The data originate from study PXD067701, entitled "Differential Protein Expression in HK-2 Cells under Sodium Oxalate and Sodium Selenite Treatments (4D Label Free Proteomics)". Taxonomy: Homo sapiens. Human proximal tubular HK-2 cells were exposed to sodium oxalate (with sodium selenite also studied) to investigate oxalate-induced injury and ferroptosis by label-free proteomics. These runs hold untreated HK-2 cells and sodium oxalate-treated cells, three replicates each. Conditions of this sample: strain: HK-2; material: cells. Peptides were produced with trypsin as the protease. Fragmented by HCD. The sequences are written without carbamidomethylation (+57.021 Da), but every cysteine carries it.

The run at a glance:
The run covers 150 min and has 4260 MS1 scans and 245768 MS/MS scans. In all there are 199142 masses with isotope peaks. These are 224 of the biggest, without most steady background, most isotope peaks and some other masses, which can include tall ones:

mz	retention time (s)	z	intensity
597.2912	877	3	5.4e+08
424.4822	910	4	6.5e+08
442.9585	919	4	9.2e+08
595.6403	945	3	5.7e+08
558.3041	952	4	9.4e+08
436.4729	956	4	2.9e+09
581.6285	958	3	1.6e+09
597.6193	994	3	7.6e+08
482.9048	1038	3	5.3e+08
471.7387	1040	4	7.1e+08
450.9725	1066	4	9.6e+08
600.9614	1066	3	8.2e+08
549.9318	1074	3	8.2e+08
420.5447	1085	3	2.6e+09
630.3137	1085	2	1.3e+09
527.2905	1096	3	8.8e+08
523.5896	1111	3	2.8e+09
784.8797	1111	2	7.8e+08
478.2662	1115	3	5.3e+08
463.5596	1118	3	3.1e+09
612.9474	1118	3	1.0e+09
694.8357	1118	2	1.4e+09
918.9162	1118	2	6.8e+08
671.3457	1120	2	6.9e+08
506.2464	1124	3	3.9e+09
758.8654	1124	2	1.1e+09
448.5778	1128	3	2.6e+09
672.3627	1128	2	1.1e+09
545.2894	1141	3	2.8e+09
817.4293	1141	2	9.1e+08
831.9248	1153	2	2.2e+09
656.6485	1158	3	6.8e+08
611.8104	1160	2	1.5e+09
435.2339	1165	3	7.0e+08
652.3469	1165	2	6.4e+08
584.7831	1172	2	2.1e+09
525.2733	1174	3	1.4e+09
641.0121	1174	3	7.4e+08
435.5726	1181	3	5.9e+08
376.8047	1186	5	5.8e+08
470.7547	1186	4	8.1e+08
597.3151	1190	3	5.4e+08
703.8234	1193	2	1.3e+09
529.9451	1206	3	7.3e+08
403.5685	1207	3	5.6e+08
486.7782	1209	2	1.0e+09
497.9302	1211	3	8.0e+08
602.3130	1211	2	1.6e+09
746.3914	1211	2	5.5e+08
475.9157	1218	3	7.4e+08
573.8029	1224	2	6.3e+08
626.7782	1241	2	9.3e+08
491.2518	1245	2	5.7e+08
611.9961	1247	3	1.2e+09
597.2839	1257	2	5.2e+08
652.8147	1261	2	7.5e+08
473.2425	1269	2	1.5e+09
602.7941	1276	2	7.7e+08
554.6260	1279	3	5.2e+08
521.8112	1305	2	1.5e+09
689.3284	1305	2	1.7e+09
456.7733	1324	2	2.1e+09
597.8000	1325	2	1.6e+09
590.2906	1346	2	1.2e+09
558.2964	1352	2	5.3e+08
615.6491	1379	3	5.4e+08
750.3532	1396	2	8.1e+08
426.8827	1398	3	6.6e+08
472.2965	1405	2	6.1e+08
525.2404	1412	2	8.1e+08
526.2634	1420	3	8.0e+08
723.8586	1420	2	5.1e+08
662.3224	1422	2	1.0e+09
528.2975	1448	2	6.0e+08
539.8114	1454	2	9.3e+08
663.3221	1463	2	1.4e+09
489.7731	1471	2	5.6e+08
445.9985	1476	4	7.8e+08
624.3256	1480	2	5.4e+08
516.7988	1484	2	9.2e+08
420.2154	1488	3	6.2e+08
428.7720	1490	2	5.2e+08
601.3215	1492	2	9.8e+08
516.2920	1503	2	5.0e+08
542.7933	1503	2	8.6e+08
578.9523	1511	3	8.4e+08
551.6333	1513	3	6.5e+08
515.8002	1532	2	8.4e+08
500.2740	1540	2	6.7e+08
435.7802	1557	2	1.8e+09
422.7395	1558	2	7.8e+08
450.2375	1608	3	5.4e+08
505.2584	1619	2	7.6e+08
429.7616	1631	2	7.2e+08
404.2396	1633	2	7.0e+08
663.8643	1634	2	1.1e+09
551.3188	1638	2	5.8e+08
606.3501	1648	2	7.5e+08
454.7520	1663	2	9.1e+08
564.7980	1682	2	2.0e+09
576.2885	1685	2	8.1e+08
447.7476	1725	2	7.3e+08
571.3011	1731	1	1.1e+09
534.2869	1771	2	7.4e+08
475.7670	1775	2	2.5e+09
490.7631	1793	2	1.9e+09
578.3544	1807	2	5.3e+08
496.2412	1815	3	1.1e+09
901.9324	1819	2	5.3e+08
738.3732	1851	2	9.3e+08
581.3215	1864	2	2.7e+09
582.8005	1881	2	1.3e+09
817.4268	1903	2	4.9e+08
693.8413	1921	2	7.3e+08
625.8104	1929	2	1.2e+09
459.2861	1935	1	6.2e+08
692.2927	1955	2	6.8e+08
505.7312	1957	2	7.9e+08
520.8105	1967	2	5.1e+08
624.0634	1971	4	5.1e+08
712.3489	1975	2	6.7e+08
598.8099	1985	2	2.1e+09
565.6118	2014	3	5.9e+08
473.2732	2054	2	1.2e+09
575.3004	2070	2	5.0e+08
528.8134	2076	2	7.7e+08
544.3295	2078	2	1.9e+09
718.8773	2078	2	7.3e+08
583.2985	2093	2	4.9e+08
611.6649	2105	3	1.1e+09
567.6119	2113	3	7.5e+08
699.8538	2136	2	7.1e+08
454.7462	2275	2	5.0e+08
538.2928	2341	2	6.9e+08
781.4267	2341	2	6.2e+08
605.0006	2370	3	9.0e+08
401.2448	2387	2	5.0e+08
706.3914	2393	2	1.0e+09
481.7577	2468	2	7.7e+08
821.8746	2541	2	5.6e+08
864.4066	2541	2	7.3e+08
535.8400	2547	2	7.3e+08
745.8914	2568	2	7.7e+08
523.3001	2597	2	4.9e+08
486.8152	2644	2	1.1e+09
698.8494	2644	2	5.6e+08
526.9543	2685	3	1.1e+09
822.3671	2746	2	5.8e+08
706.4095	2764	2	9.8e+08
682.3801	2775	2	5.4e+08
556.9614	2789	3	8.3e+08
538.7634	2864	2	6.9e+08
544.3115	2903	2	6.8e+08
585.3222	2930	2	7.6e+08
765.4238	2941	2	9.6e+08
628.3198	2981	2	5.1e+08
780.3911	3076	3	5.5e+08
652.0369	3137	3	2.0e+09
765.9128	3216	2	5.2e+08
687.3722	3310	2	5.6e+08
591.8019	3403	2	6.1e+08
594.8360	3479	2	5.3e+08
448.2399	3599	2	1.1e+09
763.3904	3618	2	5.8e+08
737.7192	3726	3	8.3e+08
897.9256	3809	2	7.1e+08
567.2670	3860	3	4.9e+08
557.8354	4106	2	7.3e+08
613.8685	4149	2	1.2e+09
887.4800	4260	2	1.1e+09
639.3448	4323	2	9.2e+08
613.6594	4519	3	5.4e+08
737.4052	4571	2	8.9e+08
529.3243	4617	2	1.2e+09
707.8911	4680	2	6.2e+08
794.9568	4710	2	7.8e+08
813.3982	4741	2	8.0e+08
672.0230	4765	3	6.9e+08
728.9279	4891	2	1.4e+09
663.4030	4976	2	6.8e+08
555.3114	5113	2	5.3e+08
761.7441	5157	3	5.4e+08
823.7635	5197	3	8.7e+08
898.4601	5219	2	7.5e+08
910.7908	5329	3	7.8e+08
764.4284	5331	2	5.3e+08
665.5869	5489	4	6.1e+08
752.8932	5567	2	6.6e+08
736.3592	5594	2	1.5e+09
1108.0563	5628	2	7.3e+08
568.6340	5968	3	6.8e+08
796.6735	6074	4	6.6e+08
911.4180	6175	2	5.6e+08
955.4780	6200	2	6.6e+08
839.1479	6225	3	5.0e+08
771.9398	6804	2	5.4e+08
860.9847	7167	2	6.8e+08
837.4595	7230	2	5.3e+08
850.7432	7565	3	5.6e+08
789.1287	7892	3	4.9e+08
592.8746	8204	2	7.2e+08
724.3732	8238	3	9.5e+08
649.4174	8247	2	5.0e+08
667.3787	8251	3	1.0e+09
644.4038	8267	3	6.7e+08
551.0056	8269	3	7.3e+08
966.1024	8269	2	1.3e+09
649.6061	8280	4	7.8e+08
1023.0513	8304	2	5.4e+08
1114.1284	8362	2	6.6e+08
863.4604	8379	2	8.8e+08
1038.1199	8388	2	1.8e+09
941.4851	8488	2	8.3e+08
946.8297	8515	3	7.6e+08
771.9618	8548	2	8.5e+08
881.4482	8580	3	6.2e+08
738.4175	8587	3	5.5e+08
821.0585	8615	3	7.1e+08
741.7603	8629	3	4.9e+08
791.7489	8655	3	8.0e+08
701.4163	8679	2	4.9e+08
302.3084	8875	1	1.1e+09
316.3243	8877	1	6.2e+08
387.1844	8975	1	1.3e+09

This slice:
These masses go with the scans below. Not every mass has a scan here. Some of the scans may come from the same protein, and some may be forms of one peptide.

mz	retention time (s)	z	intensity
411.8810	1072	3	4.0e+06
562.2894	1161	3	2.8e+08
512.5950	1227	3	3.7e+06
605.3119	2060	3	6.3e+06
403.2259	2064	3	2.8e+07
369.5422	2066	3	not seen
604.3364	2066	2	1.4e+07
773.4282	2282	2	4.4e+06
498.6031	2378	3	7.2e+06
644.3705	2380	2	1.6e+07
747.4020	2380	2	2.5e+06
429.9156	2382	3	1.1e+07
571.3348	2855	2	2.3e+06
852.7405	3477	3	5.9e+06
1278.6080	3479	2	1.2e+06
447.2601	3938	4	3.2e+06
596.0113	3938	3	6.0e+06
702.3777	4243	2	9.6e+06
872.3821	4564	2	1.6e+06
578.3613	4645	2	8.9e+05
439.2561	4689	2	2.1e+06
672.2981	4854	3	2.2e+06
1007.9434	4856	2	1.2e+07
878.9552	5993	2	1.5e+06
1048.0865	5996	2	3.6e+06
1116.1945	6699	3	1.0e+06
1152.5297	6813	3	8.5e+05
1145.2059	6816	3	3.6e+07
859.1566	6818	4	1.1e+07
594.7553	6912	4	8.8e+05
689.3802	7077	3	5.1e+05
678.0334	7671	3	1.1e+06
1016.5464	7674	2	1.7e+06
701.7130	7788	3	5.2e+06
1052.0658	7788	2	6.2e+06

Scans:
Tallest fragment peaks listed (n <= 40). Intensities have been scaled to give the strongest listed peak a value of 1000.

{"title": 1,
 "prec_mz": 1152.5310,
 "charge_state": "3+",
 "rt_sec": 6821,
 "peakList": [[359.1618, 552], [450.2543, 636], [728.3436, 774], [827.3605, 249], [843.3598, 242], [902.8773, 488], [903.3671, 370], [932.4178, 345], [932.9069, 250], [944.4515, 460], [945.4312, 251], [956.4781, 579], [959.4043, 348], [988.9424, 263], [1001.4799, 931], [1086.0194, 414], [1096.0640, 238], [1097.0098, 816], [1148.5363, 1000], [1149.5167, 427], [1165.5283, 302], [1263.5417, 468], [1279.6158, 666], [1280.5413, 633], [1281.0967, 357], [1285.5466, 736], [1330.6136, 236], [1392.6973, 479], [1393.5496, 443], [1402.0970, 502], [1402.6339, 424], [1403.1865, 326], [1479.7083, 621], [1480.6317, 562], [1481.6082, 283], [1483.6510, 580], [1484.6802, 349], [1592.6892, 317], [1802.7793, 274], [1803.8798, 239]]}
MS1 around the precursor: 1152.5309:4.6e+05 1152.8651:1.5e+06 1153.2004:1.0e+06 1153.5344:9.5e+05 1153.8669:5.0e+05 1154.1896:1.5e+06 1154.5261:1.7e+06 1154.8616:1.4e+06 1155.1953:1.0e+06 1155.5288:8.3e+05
Peaks accounted for: no ion series assigned
Candidate peptides: unidentified

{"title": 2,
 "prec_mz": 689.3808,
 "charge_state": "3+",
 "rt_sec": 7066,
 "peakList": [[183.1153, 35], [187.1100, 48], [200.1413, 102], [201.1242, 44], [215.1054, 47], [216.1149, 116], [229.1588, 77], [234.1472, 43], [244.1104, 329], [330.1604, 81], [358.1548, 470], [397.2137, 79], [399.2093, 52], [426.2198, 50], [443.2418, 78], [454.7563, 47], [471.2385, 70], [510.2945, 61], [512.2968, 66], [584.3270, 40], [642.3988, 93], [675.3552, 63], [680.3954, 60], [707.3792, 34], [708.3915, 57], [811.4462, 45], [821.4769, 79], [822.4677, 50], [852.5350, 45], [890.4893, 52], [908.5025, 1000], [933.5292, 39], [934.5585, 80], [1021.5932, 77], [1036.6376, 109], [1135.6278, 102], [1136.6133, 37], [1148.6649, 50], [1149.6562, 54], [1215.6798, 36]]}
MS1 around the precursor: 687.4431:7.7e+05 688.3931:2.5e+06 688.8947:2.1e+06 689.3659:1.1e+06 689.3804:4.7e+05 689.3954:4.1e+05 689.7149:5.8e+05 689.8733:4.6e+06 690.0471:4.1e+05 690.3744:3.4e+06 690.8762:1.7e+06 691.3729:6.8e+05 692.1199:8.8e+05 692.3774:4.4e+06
Peaks accounted for:
187.1100,a2
215.1054,b2
510.2945,y10-NH3++
642.3988,y6
852.5350,y8
Candidate peptides:
* DVMASAALAAEPSPLPGSLIR - tentative, 60%
* another sequence or form - tentative, 40%
Protein: 40S small subunit processome assembly factor 1 (FSAF1, Q8NDD1), if the peptide is right

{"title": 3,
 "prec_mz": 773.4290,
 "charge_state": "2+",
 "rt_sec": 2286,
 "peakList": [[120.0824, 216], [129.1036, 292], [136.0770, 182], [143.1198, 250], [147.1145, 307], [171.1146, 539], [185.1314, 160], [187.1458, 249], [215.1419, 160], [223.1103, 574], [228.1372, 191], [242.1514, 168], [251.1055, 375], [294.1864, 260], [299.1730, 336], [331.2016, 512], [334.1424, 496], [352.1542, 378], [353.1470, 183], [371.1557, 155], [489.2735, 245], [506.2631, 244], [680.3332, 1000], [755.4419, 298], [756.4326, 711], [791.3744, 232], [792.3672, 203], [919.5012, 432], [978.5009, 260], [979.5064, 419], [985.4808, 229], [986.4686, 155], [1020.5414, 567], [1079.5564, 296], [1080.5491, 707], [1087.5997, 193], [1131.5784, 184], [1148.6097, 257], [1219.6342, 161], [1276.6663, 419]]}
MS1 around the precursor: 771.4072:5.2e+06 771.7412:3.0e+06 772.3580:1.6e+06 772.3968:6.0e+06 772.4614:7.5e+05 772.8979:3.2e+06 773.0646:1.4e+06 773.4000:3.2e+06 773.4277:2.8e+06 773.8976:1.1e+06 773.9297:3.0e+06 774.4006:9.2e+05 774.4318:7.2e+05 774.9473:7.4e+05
Peaks accounted for:
120.0824,imm F
129.1036,y1-H2O
143.1198,a2
147.1145,y1
171.1146,b2
228.1372,int AVG
299.1730,int AVGA
331.2016,y3
489.2735,y5
919.5012,y9
1020.5414,y10
1131.5784,y11-NH3
1148.6097,y11
1219.6342,y12
1276.6663,y13
Candidate peptides:
* VAVGAQTFPSVSAPSK - confident, 99%
Protein: Double-stranded RNA-specific adenosine deaminase (ADAR, P55265)

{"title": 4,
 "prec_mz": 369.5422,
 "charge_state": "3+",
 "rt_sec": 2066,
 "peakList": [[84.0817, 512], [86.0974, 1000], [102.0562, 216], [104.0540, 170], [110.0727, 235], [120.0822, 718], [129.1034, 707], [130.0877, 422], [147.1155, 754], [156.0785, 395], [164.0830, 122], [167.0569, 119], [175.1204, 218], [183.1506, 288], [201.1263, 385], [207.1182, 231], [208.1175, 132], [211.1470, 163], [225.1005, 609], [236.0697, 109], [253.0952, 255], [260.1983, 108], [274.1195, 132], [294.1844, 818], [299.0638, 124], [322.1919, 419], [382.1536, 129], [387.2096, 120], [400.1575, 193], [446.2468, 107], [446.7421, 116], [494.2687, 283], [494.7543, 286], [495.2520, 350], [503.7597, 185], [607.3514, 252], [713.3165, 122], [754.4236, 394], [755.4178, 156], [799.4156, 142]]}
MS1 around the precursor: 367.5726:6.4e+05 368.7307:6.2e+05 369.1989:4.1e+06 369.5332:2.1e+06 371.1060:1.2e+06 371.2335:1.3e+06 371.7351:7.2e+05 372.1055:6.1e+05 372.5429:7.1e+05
Peaks accounted for:
84.0817,imm K-NH3
86.0974,imm L/I
110.0727,imm H
129.1034,y1-H2O
130.0877,y1-NH3
147.1155,y1
494.2687,b4
799.4156,y6
Candidate peptides:
* PPIWHLTDK - doubtful, 25%
* another sequence or form - leaning, 75%
Protein: Double-stranded RNA-specific adenosine deaminase (ADAR, P55265), if the peptide is right

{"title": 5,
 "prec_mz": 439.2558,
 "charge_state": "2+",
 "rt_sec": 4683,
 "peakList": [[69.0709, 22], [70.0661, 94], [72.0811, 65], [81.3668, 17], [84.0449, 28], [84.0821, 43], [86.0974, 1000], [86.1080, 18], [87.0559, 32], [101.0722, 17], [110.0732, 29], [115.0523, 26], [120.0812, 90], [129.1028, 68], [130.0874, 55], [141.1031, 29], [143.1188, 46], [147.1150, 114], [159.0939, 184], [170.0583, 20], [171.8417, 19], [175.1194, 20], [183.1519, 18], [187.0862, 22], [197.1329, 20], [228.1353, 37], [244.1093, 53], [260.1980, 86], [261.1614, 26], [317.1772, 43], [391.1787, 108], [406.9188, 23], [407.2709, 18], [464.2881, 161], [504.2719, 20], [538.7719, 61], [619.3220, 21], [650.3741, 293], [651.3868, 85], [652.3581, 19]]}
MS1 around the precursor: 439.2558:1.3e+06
Peaks accounted for:
84.0821,imm K-NH3
86.0974,imm L/I
87.0559,a2
115.0523,b2
120.0812,imm F
129.1028,y1-H2O
130.0874,y1-NH3
147.1150,y1
159.0939,imm W
228.1353,b3
244.1093,int WG
260.1980,y2
261.1614,int FI
317.1772,y5-NH3++
391.1787,int WGF
407.2709,y3
464.2881,y4
650.3741,y5
Candidate peptides:
* GGIWGFIK - confident, 99%
Protein: Protein PRRC1 (PRRC1, Q96M27)

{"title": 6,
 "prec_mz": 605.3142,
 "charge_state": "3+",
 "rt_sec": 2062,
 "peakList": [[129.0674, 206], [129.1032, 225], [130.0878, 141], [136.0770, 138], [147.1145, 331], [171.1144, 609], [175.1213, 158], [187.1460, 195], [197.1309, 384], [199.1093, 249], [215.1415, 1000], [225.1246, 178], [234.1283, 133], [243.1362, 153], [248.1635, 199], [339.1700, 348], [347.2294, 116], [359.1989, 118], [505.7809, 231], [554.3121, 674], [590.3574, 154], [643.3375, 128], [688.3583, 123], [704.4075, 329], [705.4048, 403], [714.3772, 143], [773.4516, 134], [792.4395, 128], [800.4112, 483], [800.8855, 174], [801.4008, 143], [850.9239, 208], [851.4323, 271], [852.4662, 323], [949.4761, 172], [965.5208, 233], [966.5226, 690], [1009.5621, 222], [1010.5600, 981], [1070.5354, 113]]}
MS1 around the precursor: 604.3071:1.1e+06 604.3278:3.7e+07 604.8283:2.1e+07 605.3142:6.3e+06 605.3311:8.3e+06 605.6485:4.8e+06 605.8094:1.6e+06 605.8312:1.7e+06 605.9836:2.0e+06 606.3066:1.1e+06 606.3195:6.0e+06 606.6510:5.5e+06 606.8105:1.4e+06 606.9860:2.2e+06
Peaks accounted for:
175.1213,y1
187.1460,a2
197.1309,b2-H2O
215.1415,b2
359.1989,b4
643.3375,y5
714.3772,y6
800.4112,y14++
850.9239,y15++
851.4323,y15++ isotope
1070.5354,y9
Candidate peptides:
* LTGSTFHDQIAMLSHR - fairly confident, 90%
Protein: Double-stranded RNA-specific adenosine deaminase (ADAR, P55265)

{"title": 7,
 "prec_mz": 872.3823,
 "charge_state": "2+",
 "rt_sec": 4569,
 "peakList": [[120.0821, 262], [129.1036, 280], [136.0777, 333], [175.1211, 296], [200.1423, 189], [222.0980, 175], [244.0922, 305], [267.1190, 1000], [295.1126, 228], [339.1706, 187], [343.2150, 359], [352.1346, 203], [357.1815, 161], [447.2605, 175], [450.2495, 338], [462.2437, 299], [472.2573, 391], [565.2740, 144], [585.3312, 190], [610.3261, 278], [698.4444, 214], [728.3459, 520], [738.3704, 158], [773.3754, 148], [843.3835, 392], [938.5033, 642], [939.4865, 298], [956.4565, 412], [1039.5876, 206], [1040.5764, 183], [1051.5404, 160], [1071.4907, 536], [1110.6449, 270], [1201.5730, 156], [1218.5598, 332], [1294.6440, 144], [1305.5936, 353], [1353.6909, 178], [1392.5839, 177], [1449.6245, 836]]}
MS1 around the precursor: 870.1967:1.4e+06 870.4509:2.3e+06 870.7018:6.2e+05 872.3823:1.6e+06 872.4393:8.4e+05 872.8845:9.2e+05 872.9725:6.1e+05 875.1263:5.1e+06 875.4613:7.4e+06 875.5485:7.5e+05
Peaks accounted for:
120.0821,imm F
136.0777,imm Y
175.1211,y1
267.1190,a2
295.1126,b2
352.1346,b3
450.2495,y3
565.2740,y4
728.3459,y5
843.3835,y6
956.4565,y7
1071.4907,y8
1218.5598,y9
1305.5936,y10
1392.5839,y11
1449.6245,y12
Candidate peptides:
* MYGSSFDLDYDFQR - confident, 99%
Protein: a variant or close relative of Heterogeneous nuclear ribonucleoproteins C1/C2 (HNRNPC, P07910)

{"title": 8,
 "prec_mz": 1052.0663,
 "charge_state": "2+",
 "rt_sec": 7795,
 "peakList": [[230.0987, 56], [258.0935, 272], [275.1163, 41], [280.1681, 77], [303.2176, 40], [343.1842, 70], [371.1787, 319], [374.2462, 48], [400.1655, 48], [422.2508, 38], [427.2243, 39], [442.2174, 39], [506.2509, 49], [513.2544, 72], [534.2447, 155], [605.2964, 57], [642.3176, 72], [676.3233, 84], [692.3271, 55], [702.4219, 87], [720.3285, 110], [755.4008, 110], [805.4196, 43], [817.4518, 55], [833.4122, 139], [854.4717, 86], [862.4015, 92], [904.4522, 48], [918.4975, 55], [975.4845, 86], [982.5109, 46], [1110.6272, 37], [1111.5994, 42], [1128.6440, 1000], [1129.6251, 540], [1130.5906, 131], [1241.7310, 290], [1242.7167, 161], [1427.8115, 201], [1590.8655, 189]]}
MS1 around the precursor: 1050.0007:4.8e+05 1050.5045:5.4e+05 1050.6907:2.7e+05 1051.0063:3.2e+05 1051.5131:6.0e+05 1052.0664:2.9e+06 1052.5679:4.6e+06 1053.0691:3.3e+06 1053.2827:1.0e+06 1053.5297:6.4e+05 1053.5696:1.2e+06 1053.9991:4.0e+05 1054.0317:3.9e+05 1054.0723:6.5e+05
Peaks accounted for:
230.0987,int PC-CO
258.0935,int PC
371.1787,int PCI
374.2462,y3
400.1655,b4
427.2243,int PLTD
442.2174,int APCI
513.2544,b5
534.2447,int PCIY
642.3176,int PLTDSQ
676.3233,b6
702.4219,y6
720.3285,int PCIYW
817.4518,y7
833.4122,int PCIYWL
862.4015,b7
918.4975,y8
975.4845,b8
1110.6272,y10-H2O
1111.5994,y10-NH3
1128.6440,y10
1241.7310,y11
1427.8115,y12
1590.8655,y13
Candidate peptides:
* AAPCIYWLPLTDSQIVQK - confident, 99%
Protein: Apoptotic chromatin condensation inducer in the nucleus (ACIN1, Q9UKV3)

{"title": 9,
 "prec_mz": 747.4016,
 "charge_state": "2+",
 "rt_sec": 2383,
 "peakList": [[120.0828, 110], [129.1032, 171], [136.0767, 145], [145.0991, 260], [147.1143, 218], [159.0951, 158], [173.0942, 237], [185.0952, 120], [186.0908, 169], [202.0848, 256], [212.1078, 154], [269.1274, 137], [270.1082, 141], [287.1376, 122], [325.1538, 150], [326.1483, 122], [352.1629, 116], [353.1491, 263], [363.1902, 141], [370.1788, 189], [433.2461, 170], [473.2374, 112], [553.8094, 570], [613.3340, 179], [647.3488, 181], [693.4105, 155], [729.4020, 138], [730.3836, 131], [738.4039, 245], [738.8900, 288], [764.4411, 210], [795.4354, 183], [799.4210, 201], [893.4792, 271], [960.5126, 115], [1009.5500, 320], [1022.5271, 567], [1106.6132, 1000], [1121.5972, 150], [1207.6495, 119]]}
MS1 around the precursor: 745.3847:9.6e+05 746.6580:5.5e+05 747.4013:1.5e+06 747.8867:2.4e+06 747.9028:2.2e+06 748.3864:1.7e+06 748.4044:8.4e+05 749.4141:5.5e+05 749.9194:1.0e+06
Peaks accounted for:
129.1032,y1-H2O
147.1143,y1
159.0951,imm W
186.0908,b2
269.1274,b3-H2O
270.1082,b3-NH3
287.1376,b3
363.1902,y3
370.1788,b4-H2O
553.8094,y9++
613.3340,y5
738.4039,prec-H2O++
738.8900,prec-NH3++
799.4210,y6
1009.5500,y8
1106.6132,y9
1207.6495,y10
Candidate peptides:
* QGTTPPIWHLTDK - confident, 99%
Protein: Double-stranded RNA-specific adenosine deaminase (ADAR, P55265)
Further peaks fit a co-eluting peptide: TASNVEEAFINTAK/2 at m/z 747.89, with b2 173.0942, y4 433.2461, b5 473.2374, y7 764.4411, y8 893.4792, y9 1022.5271, y10 1121.5972

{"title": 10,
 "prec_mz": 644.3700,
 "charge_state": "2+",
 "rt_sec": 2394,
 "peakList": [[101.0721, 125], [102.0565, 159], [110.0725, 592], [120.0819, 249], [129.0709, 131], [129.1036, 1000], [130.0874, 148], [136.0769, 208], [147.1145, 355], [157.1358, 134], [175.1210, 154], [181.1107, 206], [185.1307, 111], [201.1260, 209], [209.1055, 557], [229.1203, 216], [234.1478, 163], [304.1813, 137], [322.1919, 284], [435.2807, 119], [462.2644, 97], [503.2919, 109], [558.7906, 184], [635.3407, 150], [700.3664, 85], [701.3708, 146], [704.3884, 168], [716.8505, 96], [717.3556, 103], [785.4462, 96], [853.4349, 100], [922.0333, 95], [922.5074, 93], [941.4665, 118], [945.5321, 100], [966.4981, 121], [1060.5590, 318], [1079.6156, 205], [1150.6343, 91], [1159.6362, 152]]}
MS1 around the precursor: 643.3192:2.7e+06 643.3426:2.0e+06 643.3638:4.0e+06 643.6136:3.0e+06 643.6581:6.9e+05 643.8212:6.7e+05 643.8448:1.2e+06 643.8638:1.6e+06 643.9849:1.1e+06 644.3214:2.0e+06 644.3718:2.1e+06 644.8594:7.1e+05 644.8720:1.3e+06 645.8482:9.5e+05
Peaks accounted for:
102.0565,imm E
129.1036,y1-H2O
130.0874,y1-NH3
147.1145,y1
503.2919,y4
785.4462,b7
945.5321,y8
1060.5590,y9
1159.6362,y10
Candidate peptides:
* KVDSLLENLEK - confident, 99%
Protein: Heterogeneous nuclear ribonucleoproteins C1/C2 (HNRNPC, P07910) (or a close relative)

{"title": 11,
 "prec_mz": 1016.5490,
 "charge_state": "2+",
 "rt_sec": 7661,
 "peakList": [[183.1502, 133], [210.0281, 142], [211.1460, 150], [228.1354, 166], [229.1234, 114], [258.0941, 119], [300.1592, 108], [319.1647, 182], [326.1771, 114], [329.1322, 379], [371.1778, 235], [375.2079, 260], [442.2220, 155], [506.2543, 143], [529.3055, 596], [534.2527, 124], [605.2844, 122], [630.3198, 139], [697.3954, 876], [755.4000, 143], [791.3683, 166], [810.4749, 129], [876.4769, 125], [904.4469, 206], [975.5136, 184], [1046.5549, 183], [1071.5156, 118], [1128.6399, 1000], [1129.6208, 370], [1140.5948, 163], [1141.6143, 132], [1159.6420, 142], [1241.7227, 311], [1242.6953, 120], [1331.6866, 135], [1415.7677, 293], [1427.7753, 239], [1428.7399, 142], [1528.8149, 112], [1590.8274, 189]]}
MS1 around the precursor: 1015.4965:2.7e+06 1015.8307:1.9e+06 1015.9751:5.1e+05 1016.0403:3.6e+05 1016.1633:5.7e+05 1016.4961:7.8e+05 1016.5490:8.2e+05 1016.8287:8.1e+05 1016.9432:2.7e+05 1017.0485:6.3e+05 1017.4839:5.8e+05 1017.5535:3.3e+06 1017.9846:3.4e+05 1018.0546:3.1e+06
Relative to scan 8, this peptide measures about 71.03 Da lighter. Recurring here: scan 8's y10 and y11. Moved by the same mass: scan 8's b4 to 329.1322 (b3 here), b5 to 442.2220 (b4 here), b6 to 605.2844 (b5 here), b7 to 791.3683 (b6 here), b8 to 904.4469 (b7 here).
Peaks accounted for:
329.1322,b3
371.1778,int PCI
442.2220,b4
605.2844,b5
791.3683,b6
904.4469,b7
1128.6399,y10
1241.7227,y11
Candidate peptides:
* APCIYWLPLTDSQIVQK - leaning, 80%
* another sequence or form - doubtful, 20%
Protein: Apoptotic chromatin condensation inducer in the nucleus (ACIN1, Q9UKV3), if the peptide is right

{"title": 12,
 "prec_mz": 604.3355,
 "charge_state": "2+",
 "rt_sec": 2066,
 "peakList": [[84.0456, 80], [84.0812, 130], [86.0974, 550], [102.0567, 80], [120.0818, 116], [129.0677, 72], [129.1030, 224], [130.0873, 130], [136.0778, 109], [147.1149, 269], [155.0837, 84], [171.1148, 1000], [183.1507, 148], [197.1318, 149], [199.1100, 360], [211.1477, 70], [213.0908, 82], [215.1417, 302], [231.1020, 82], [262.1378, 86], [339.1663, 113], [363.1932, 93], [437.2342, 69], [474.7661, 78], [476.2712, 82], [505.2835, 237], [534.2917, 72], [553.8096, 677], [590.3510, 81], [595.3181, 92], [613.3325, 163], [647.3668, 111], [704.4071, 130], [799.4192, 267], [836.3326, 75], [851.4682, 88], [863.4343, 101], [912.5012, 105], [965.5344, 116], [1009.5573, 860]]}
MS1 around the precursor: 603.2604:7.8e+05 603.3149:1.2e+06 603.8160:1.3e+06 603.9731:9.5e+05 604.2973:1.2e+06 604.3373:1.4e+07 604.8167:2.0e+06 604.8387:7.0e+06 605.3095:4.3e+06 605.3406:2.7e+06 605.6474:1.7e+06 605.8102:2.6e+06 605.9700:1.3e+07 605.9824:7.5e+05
Compared with scan 9, the neutral mass is about 286.13 Da lighter. The peaks in common include scan 9's y1, y3, y5, y6, y8 and y9++.
Peaks accounted for:
84.0812,imm K-NH3
86.0974,imm L/I
129.1030,y1-H2O
130.0873,y1-NH3
147.1149,y1
171.1148,a2
183.1507,int PI-CO
197.1318,int LT-H2O
199.1100,b2
211.1477,int PI
215.1417,int LT
262.1378,y2
363.1932,y3
437.2342,int IWH
476.2712,y4
505.2835,y8++
534.2917,int PIWH
553.8096,y9++
595.3181,prec-H2O++
613.3325,y5
799.4192,y6
912.5012,y7
1009.5573,y8
Candidate peptides:
* TPPIWHLTDK - confident, 99%
Protein: Double-stranded RNA-specific adenosine deaminase (ADAR, P55265)

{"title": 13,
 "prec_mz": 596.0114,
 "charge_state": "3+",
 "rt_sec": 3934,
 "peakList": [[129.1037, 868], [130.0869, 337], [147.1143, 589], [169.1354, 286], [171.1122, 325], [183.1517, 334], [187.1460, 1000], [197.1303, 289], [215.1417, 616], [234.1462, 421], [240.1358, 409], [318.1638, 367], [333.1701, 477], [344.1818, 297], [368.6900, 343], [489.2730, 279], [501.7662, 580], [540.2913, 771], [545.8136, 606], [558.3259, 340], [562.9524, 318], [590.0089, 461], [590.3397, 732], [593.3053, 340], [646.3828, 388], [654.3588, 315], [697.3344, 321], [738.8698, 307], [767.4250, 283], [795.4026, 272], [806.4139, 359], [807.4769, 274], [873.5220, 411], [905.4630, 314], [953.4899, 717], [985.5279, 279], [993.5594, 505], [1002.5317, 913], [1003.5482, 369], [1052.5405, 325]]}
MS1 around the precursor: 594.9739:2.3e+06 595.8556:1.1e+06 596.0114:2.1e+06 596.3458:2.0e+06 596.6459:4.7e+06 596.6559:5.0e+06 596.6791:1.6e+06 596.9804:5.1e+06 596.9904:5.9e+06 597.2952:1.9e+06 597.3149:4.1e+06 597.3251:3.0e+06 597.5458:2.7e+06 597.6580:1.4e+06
Peaks accounted for:
129.1037,y1-H2O
130.0869,y1-NH3
147.1143,y1
240.1358,b2-NH3
558.3259,y9++
590.0089,prec-H2O+++
590.3397,prec-H2O+++ isotope
646.3828,y5
654.3588,b6-NH3
767.4250,b7-NH3
985.5279,y8-NH3
1002.5317,y8
Candidate peptides:
* QKVDSLLENLEKIEK - fairly confident, 90%
Protein: Heterogeneous nuclear ribonucleoproteins C1/C2 (HNRNPC, P07910) (or a close relative)

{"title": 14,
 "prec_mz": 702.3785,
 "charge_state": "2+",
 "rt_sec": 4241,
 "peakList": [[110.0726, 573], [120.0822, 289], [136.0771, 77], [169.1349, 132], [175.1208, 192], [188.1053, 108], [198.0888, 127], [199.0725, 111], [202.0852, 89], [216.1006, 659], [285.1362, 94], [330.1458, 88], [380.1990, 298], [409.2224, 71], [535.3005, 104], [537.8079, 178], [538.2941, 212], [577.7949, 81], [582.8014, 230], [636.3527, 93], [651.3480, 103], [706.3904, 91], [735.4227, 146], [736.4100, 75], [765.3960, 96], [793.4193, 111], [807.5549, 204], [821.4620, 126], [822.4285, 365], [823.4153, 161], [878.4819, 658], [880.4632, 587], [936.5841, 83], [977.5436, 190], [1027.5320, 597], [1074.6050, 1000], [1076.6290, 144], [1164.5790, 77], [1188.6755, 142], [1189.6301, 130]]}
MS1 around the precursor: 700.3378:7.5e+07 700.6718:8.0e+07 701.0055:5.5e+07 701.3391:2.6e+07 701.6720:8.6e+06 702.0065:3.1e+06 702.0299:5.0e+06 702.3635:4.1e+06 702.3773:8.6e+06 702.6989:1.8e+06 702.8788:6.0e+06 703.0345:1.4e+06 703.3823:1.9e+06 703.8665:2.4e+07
Peaks accounted for:
136.0771,imm Y
175.1208,y1
188.1053,a2
198.0888,b2-H2O
199.0725,b2-NH3
216.1006,b2
330.1458,b3
409.2224,y3
537.8079,y10++
636.3527,y12-H2O++
651.3480,y5
821.4620,y7
878.4819,y8
977.5436,y9
1074.6050,y10
Candidate peptides:
* NTNPVGGLLEYAR - confident, 99%
Protein: Double-stranded RNA-specific adenosine deaminase (ADAR, P55265)

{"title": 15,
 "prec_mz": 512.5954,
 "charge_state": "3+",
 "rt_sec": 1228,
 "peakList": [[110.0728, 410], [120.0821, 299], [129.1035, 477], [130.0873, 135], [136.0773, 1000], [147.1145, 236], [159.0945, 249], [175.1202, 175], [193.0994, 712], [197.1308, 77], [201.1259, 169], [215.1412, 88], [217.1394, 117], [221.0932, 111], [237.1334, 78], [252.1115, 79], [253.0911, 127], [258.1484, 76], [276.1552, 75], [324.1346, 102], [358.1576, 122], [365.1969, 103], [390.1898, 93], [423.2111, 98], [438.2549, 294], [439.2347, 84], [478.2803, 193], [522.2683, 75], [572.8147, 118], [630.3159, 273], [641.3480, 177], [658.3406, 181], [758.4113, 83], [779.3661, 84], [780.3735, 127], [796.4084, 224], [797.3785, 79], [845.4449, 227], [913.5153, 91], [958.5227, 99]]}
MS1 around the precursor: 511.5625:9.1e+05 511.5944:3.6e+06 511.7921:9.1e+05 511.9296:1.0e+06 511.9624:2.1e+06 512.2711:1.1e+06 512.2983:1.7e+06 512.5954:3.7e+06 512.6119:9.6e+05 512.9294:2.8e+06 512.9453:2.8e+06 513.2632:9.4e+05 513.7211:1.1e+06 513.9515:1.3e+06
Peaks accounted for:
129.1035,y1-H2O
130.0873,y1-NH3
136.0773,imm Y
147.1145,y1
159.0945,imm W
193.0994,a2
201.1259,int IS
221.0932,b2
258.1484,y2-H2O
276.1552,y2
572.8147,y9++
630.3159,y5
658.3406,y11++
758.4113,y6
845.4449,y7
958.5227,y8
Candidate peptides:
* GYGNWISKPQEEK - confident, 99%
Protein: Double-stranded RNA-specific adenosine deaminase (ADAR, P55265)

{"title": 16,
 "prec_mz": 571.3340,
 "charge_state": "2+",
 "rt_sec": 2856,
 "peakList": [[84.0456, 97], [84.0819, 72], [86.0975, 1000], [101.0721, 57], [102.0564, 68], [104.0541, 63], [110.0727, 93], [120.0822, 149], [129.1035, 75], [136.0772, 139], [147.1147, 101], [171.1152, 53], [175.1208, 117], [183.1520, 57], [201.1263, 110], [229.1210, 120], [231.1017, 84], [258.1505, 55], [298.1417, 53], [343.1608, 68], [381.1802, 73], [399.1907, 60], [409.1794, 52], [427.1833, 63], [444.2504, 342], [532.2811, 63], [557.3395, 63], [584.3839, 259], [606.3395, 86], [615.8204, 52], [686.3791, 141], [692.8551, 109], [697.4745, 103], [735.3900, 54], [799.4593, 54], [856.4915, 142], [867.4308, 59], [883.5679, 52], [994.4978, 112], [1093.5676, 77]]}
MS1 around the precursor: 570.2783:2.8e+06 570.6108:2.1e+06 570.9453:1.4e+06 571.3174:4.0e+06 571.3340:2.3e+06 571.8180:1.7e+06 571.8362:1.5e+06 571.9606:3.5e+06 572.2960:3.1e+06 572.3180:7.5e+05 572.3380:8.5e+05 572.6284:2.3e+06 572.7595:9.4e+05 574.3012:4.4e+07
Peaks accounted for:
84.0456,imm E-H2O
84.0819,imm K-NH3
86.0975,imm L/I
101.0721,imm Q
102.0564,a1
129.1035,y1-H2O
147.1147,y1
231.1017,a2
427.1833,b4-H2O
584.3839,y5
697.4745,y6
883.5679,y8
Candidate peptides:
* EESVLPLVQK - tentative, 60%
* another sequence or form - tentative, 40%
Protein: Apoptotic chromatin condensation inducer in the nucleus (ACIN1, Q9UKV3), if the peptide is right

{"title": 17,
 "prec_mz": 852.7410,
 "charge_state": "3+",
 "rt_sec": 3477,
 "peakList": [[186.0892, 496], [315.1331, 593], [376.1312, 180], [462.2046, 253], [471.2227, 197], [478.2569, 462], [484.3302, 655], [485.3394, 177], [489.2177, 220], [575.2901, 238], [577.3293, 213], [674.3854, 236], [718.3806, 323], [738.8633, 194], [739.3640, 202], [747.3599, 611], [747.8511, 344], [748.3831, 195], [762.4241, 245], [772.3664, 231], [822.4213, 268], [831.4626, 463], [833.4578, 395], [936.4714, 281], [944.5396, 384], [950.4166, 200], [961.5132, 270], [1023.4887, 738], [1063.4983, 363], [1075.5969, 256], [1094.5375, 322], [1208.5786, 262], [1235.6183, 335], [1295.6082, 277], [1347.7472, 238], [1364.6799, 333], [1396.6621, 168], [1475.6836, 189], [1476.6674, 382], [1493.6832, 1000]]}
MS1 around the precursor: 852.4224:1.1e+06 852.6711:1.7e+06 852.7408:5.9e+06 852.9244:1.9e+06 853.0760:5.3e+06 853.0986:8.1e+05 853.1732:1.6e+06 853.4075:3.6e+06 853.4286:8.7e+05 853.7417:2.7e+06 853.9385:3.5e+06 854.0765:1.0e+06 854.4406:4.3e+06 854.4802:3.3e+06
Peaks accounted for:
186.0892,b2
315.1331,b3
376.1312,int TCN
462.2046,b4
471.2227,int PTSNA
478.2569,y4
489.2177,int LTCN
575.2901,b5
577.3293,y5
747.3599,y14++
822.4213,y7
936.4714,y8
950.4166,b8
1023.4887,y9
1063.4983,b9
1094.5375,y10
1208.5786,y11
1295.6082,y12
1396.6621,y13
1475.6836,y14-H2O
1476.6674,y14-NH3
1493.6832,y14
Candidate peptides:
* NAEFLTCNIPTSNASNNMVTTEK - confident, 99%
Protein: Double-stranded RNA-specific adenosine deaminase (ADAR, P55265)

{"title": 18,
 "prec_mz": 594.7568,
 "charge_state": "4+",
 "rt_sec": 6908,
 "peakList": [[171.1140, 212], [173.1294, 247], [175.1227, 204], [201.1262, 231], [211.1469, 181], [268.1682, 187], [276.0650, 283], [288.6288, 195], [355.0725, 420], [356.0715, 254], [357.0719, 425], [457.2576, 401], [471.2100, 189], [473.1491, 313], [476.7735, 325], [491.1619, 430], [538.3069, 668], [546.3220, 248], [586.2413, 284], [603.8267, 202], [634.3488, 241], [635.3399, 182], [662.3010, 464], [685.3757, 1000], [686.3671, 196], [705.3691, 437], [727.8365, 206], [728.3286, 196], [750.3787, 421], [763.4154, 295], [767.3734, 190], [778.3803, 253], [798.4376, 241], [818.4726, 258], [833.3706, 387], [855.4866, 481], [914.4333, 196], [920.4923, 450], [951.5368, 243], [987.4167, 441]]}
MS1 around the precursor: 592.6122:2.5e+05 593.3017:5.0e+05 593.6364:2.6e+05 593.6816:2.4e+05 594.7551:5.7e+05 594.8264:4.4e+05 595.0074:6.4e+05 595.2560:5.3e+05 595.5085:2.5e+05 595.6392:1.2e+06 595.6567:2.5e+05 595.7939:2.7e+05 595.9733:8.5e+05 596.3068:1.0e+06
Peaks accounted for:
276.0650,b2
473.1491,b4-H2O
491.1619,b4
662.3010,y10++
767.3734,y6
914.4333,y7
Candidate peptides:
* DCNTICGTMFDFFTHMHNK - fairly confident, 90%
Protein: Zinc finger protein 318 (ZNF318, Q5VUA4)

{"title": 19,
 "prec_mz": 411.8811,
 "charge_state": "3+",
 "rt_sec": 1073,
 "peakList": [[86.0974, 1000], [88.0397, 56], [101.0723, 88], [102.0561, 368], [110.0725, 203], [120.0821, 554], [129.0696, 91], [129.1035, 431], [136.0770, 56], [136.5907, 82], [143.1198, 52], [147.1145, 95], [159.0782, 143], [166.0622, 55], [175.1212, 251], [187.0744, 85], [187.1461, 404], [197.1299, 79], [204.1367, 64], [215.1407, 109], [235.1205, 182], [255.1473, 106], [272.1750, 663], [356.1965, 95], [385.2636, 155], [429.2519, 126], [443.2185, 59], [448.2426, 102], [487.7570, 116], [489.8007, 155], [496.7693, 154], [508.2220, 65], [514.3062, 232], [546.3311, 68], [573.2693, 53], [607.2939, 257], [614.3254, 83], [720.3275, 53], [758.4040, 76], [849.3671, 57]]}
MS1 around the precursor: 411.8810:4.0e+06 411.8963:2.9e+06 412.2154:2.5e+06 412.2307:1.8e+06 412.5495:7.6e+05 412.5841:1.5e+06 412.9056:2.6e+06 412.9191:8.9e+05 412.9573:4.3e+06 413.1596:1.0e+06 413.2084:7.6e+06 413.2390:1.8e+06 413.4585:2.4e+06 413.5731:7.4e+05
Peaks accounted for:
86.0974,imm L/I
102.0561,imm E
120.0821,imm F
136.5907,y2++
159.0782,int EG-CO
175.1212,y1
187.0744,int EG
255.1473,y2-NH3
272.1750,y2
385.2636,y3
514.3062,y4
573.2693,b5-H2O
720.3275,b6
849.3671,b7
Candidate peptides:
* FKEEGEEIPR - leaning, 75%
* another sequence or form - doubtful, 25%
Protein: Apoptotic chromatin condensation inducer in the nucleus (ACIN1, Q9UKV3), if the peptide is right

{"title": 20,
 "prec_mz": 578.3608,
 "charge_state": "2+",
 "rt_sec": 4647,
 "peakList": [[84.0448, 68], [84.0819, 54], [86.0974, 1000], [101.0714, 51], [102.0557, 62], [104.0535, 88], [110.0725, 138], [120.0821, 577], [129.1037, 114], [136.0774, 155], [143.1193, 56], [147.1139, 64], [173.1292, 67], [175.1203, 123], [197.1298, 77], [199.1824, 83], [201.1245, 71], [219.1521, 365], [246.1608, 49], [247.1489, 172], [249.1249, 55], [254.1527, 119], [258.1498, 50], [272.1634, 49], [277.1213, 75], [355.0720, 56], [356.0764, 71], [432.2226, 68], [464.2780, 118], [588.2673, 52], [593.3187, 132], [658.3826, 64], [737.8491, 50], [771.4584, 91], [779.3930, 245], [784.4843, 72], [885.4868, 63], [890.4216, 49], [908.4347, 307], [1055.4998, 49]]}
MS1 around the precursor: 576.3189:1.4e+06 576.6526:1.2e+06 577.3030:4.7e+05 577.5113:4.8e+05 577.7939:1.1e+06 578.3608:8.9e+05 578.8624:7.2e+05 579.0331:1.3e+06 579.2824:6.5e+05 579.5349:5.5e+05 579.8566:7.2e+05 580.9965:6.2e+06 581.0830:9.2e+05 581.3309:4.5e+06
Peaks accounted for:
84.0819,imm K-NH3
86.0974,imm L/I
129.1037,y1-H2O
147.1139,y1
254.1527,b3-H2O
272.1634,b3
658.3826,y6
771.4584,y7
Candidate peptides:
* GTLILSPVDIK - tentative, 50%
* another sequence or form - tentative, 50%
Protein: 40S small subunit processome assembly factor 1 (FSAF1, Q8NDD1), if the peptide is right

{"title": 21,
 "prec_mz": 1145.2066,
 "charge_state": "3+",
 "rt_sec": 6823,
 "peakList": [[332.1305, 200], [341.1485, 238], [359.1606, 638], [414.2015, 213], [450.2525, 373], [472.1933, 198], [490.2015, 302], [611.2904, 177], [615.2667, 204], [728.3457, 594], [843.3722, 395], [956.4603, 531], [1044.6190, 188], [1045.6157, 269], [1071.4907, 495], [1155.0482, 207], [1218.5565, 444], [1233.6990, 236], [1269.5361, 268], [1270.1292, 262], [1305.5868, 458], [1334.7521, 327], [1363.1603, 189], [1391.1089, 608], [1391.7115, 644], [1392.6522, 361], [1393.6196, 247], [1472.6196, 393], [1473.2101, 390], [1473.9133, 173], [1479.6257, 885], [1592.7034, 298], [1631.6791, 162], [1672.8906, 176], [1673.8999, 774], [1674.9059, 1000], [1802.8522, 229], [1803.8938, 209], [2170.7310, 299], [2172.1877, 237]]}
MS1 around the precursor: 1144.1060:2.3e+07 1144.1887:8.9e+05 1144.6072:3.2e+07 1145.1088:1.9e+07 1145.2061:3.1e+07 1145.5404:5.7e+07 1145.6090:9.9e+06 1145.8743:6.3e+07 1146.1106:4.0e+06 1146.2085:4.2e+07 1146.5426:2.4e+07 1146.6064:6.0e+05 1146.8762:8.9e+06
Peaks accounted for:
332.1305,int AEM
341.1485,b4-H2O
359.1606,b4
450.2525,y3
472.1933,b5-H2O
490.2015,b5
728.3457,y5
843.3722,y6
956.4603,y7
1071.4907,y8
1218.5565,y9
1305.5868,y10
1802.8522,y15
Candidate peptides:
* SAAEMYGSVTEHPSPSPLLSSSFDLDYDFQR - fairly confident, 90%
Protein: Heterogeneous nuclear ribonucleoproteins C1/C2 (HNRNPC, P07910)

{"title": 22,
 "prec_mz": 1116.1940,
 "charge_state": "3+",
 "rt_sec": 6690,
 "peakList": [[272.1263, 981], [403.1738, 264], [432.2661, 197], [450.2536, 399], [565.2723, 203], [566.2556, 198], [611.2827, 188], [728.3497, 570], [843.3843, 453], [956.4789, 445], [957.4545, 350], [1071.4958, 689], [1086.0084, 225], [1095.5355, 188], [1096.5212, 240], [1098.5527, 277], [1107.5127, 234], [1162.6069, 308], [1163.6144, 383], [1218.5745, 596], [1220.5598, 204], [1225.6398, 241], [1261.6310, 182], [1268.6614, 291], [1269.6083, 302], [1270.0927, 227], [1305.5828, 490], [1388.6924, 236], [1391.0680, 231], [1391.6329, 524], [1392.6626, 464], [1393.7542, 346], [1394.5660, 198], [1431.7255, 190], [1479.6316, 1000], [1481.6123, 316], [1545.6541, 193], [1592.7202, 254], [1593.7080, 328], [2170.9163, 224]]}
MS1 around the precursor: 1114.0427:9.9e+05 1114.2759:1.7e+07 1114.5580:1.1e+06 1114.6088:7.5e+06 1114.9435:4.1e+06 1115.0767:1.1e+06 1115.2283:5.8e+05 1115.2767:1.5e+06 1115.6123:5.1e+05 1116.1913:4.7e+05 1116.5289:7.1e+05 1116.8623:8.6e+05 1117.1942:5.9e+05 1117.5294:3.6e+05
Compared with scan 21, this peptide measures about 87.04 Da lighter. Recurring here: that scan's y3, y5 and y10. Moved by the same mass: scan 21's b4 to 272.1263 (b3 here).
Peaks accounted for:
272.1263,b3
450.2536,y3
565.2723,y4
728.3497,y5
1086.0084,y19++
1269.6083,y22++
1305.5828,y10
1391.6329,b26++
1479.6316,y12
1592.7202,y13
1593.7080,y28-H2O++
Candidate peptides:
* AAEMYGSVTEHPSPSPLLSSSFDLDYDFQR - fairly confident, 90%
Protein: Heterogeneous nuclear ribonucleoproteins C1/C2 (HNRNPC, P07910)

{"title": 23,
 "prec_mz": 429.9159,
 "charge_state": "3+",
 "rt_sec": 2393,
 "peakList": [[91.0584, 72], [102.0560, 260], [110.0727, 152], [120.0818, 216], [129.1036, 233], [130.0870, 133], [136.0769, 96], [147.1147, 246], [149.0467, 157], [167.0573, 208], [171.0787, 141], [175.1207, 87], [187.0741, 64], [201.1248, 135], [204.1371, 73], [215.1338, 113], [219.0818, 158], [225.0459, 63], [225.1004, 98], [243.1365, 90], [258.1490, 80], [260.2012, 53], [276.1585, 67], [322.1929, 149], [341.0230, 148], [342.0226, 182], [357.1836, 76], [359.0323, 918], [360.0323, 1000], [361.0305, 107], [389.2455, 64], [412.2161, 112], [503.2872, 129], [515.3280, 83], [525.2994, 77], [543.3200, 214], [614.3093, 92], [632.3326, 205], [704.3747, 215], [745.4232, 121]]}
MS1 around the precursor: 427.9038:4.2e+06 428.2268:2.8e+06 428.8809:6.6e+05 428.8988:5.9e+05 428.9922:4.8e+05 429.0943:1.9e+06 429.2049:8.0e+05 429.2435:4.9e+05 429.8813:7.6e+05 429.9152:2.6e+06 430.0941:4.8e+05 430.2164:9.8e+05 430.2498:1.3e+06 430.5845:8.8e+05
Peaks accounted for:
102.0560,imm E
129.1036,y1-H2O
130.0870,y1-NH3
147.1147,y1
258.1490,y2-H2O
276.1585,y2
357.1836,int LEN
389.2455,y3
503.2872,y4
515.3280,a5
543.3200,b5
632.3326,y5
745.4232,y6
Candidate peptides:
* KVDSLLENLEK - confident, 99%
Protein: Heterogeneous nuclear ribonucleoproteins C1/C2 (HNRNPC, P07910) (or a close relative)

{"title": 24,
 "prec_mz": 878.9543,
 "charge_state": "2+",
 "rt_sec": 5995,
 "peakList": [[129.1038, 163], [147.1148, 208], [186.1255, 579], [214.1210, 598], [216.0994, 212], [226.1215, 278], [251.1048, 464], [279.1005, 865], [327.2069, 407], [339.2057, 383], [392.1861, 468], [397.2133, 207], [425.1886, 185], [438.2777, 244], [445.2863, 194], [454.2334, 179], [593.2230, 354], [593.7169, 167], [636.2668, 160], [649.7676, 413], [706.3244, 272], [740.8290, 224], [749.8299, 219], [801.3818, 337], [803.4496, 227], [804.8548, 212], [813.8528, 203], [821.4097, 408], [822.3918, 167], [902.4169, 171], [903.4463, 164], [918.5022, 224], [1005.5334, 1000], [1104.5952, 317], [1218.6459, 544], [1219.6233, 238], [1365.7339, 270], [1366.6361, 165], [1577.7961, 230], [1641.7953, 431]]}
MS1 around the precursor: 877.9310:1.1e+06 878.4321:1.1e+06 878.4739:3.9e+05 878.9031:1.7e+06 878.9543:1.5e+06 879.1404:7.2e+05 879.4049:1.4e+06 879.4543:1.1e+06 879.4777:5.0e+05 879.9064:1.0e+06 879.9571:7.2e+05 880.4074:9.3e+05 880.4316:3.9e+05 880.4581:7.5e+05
Peaks accounted for:
129.1038,y1-H2O
147.1148,y1
251.1048,a2
279.1005,b2
392.1861,b3
445.2863,y4
636.2668,b5-NH3
918.5022,y9
1005.5334,y10
1104.5952,y11
1218.6459,y12
Candidate peptides:
* DYLFNVSDSSALNLAK - confident, 99%
Protein: Double-stranded RNA-specific adenosine deaminase (ADAR, P55265)

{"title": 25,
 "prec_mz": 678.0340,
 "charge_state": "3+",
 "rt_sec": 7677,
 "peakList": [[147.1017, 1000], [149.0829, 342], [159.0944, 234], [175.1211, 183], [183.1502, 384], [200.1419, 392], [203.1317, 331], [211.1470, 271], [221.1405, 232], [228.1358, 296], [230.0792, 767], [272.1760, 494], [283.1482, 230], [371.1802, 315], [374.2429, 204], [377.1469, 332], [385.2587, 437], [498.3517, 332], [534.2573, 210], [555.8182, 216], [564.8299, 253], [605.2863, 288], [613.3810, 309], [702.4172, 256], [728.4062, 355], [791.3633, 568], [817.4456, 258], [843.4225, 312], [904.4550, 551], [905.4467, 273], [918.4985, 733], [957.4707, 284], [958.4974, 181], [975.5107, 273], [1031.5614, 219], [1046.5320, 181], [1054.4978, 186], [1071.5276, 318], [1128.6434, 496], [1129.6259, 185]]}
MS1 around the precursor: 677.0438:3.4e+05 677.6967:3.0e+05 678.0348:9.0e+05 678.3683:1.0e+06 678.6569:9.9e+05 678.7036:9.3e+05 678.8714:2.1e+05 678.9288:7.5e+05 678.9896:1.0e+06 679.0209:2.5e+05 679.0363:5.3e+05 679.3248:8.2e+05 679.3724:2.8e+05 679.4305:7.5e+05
Relative to scan 8, the neutral mass is about 71.04 Da lighter. Shared peaks include scan 8's y3, y6, y7, y8 and y10. Moved by the same mass: that scan's b6 to 605.2863 (b5 here), b7 to 791.3633 (b6 here), b8 to 904.4550 (b7 here).
Peaks accounted for:
159.0944,imm W
371.1802,int PCI
374.2429,y3
555.8182,y10-H2O++
564.8299,y10++
605.2863,b5
702.4172,y6
791.3633,b6
817.4456,y7
904.4550,b7
918.4985,y8
1031.5614,y9
1128.6434,y10
Candidate peptides:
* APCIYWLPLTDSQIVQK - confident, 99%
Protein: Apoptotic chromatin condensation inducer in the nucleus (ACIN1, Q9UKV3)

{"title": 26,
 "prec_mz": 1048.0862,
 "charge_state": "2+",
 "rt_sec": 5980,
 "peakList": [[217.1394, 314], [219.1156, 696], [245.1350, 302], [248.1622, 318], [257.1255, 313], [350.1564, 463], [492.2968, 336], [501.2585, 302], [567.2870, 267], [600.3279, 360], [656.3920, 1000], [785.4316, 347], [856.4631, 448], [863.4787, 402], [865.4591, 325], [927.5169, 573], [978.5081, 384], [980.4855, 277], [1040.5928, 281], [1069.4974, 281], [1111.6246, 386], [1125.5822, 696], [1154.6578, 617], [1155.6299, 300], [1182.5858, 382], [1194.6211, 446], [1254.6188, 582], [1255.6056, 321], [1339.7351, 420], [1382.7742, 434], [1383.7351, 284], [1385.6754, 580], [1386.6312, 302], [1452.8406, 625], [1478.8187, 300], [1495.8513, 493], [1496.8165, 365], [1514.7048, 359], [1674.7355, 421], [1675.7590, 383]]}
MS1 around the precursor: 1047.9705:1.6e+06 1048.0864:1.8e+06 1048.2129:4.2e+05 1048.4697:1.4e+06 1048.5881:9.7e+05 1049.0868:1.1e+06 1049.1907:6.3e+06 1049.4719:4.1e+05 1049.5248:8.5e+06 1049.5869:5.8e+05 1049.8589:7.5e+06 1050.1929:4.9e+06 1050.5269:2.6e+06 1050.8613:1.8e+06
Peaks accounted for:
217.1394,a2
245.1350,b2
257.1255,int AGQ
501.2585,b5
600.3279,b6
656.3920,y5
785.4316,y6
856.4631,y7
927.5169,y8
1040.5928,y9
1154.6578,y10
1382.7742,y12
1478.8187,y13-NH3
1495.8513,y13
Candidate peptides:
* MIAGQVLDINLAAEPK[Carbamyl]VNR - tentative, 40%
* another sequence or form - tentative, 60%
Protein: Heterogeneous nuclear ribonucleoproteins C1/C2 (HNRNPC, P07910), if the peptide is right

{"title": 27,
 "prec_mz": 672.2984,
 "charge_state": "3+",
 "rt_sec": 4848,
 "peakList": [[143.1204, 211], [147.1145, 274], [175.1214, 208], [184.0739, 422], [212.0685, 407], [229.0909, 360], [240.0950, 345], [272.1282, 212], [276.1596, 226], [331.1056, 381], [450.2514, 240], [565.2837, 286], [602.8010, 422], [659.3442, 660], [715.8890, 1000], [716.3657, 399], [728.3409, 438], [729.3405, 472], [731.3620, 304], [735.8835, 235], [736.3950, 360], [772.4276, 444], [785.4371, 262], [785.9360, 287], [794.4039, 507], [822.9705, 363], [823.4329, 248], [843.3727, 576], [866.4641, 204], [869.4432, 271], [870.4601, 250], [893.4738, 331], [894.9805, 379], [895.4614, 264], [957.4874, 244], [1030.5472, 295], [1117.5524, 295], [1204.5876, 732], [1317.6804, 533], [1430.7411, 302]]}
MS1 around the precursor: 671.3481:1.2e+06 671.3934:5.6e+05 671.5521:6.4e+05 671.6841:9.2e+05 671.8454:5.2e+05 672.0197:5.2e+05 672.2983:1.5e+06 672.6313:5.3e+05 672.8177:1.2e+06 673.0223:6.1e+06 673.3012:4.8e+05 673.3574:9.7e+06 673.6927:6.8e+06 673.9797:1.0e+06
Relative to scan 7, this peptide measures about 271.12 Da heavier. The peaks in common include scan 7's y1, y3, y4, y5 and y6.
Peaks accounted for:
175.1214,y1
272.1282,b3
450.2514,y3
565.2837,y4
728.3409,y5
843.3727,y6
Candidate peptides:
* AAEMYGSSFDLDYDFQR - fairly confident, 90%
Protein: a variant or close relative of Heterogeneous nuclear ribonucleoproteins C1/C2 (HNRNPC, P07910)

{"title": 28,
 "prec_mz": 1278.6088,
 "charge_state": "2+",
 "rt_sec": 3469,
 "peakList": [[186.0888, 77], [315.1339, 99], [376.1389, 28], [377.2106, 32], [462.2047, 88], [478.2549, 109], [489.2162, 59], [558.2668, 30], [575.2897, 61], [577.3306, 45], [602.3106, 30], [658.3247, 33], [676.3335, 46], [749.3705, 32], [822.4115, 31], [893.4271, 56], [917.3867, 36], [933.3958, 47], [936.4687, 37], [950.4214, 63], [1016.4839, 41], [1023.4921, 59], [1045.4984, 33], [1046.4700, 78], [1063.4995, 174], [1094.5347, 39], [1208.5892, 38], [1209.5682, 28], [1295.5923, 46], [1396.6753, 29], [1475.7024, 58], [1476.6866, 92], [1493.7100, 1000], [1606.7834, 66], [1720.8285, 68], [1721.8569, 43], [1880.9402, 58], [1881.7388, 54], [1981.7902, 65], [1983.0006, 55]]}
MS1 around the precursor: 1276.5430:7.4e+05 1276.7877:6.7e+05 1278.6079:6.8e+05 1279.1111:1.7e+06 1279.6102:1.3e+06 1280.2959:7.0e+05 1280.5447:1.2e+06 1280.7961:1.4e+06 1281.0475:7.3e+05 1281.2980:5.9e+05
Same neutral mass as scan 17, in a different charge state and at about the same time. The peaks in common include scan 17's y7, y8, y9, y10, y11, y12, y13 and y14.
Peaks accounted for:
186.0888,b2
315.1339,b3
377.2106,y3
462.2047,b4
478.2549,y4
489.2162,int LTCN
558.2668,b5-NH3
575.2897,b5
577.3306,y5
658.3247,b6-H2O
676.3335,b6
822.4115,y7
933.3958,b8-NH3
936.4687,y8
950.4214,b8
1023.4921,y9
1045.4984,b9-H2O
1046.4700,b9-NH3
1063.4995,b9
1094.5347,y10
1208.5892,y11
1295.5923,y12
1396.6753,y13
1475.7024,y14-H2O
1476.6866,y14-NH3
1493.7100,y14
1606.7834,y15
1720.8285,y16
Candidate peptides:
* NAEFLTCNIPTSNASNNMVTTEK - confident, 99%
Protein: Double-stranded RNA-specific adenosine deaminase (ADAR, P55265)

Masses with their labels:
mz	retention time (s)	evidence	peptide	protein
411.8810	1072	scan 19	FKEEGEEIPR (uncertain)	ACIN1, if the peptide is right
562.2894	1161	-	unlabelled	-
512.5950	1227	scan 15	GYGNWISKPQEEK	ADAR
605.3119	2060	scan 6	LTGSTFHDQIAMLSHR	ADAR
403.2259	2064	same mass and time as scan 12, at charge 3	TPPIWHLTDK	ADAR
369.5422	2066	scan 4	PPIWHLTDK (only a guess)	ADAR, if the peptide is right
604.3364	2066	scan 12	TPPIWHLTDK	ADAR
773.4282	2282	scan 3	VAVGAQTFPSVSAPSK	ADAR
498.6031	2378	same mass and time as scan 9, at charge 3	QGTTPPIWHLTDK	ADAR
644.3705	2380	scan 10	KVDSLLENLEK	HNRNPC (or a close relative)
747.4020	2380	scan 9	QGTTPPIWHLTDK	ADAR
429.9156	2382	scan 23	KVDSLLENLEK	HNRNPC (or a close relative)
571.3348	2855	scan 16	EESVLPLVQK (uncertain)	ACIN1, if the peptide is right
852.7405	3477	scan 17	NAEFLTCNIPTSNASNNMVTTEK	ADAR
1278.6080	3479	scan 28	NAEFLTCNIPTSNASNNMVTTEK	ADAR
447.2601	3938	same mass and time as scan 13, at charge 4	QKVDSLLENLEKIEK	HNRNPC (or a close relative)
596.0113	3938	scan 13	QKVDSLLENLEKIEK	HNRNPC (or a close relative)
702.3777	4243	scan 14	NTNPVGGLLEYAR	ADAR
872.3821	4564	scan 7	MYGSSFDLDYDFQR	a variant or close relative of HNRNPC
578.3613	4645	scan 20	GTLILSPVDIK (uncertain)	FSAF1, if the peptide is right
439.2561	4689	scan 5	GGIWGFIK	PRRC1
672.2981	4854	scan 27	AAEMYGSSFDLDYDFQR	a variant or close relative of HNRNPC
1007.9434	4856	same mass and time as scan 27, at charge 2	AAEMYGSSFDLDYDFQR	a variant or close relative of HNRNPC
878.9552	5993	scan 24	DYLFNVSDSSALNLAK	ADAR
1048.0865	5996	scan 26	MIAGQVLDINLAAEPK[Carbamyl]VNR (only a guess)	HNRNPC, if the peptide is right
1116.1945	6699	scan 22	AAEMYGSVTEHPSPSPLLSSSFDLDYDFQR	HNRNPC
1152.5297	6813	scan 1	unlabelled	-
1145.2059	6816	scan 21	SAAEMYGSVTEHPSPSPLLSSSFDLDYDFQR	HNRNPC
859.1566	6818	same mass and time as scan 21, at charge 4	SAAEMYGSVTEHPSPSPLLSSSFDLDYDFQR	HNRNPC
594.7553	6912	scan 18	DCNTICGTMFDFFTHMHNK	ZNF318
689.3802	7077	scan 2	DVMASAALAAEPSPLPGSLIR (uncertain)	FSAF1, if the peptide is right
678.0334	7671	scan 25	APCIYWLPLTDSQIVQK	ACIN1
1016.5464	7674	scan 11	APCIYWLPLTDSQIVQK (uncertain)	ACIN1, if the peptide is right
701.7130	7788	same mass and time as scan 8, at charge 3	AAPCIYWLPLTDSQIVQK	ACIN1
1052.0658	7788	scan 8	AAPCIYWLPLTDSQIVQK	ACIN1

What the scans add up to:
- Scans 3, 6, 9, 12, 14, 15, 17, 24 and 28: 8 peptides of Double-stranded RNA-specific adenosine deaminase (ADAR, P55265). These scans cover residues 305-320, 346-358, 386-408, 650-665, 724-736, 835-850 and 1207-1219 of its 1226 residues. Scan 4 may belong here too.
- Scans 7, 10, 13, 21, 22, 23 and 27: 6 peptides of Heterogeneous nuclear ribonucleoproteins C1/C2 (HNRNPC, P07910) or of its close relatives. Scan 26 may belong here too.
- Scans 8 and 25: 2 peptides of Apoptotic chromatin condensation inducer in the nucleus (ACIN1, Q9UKV3). These scans cover residues 1220-1237 of its 1341 residues. Scans 11, 16 and 19 may belong here too.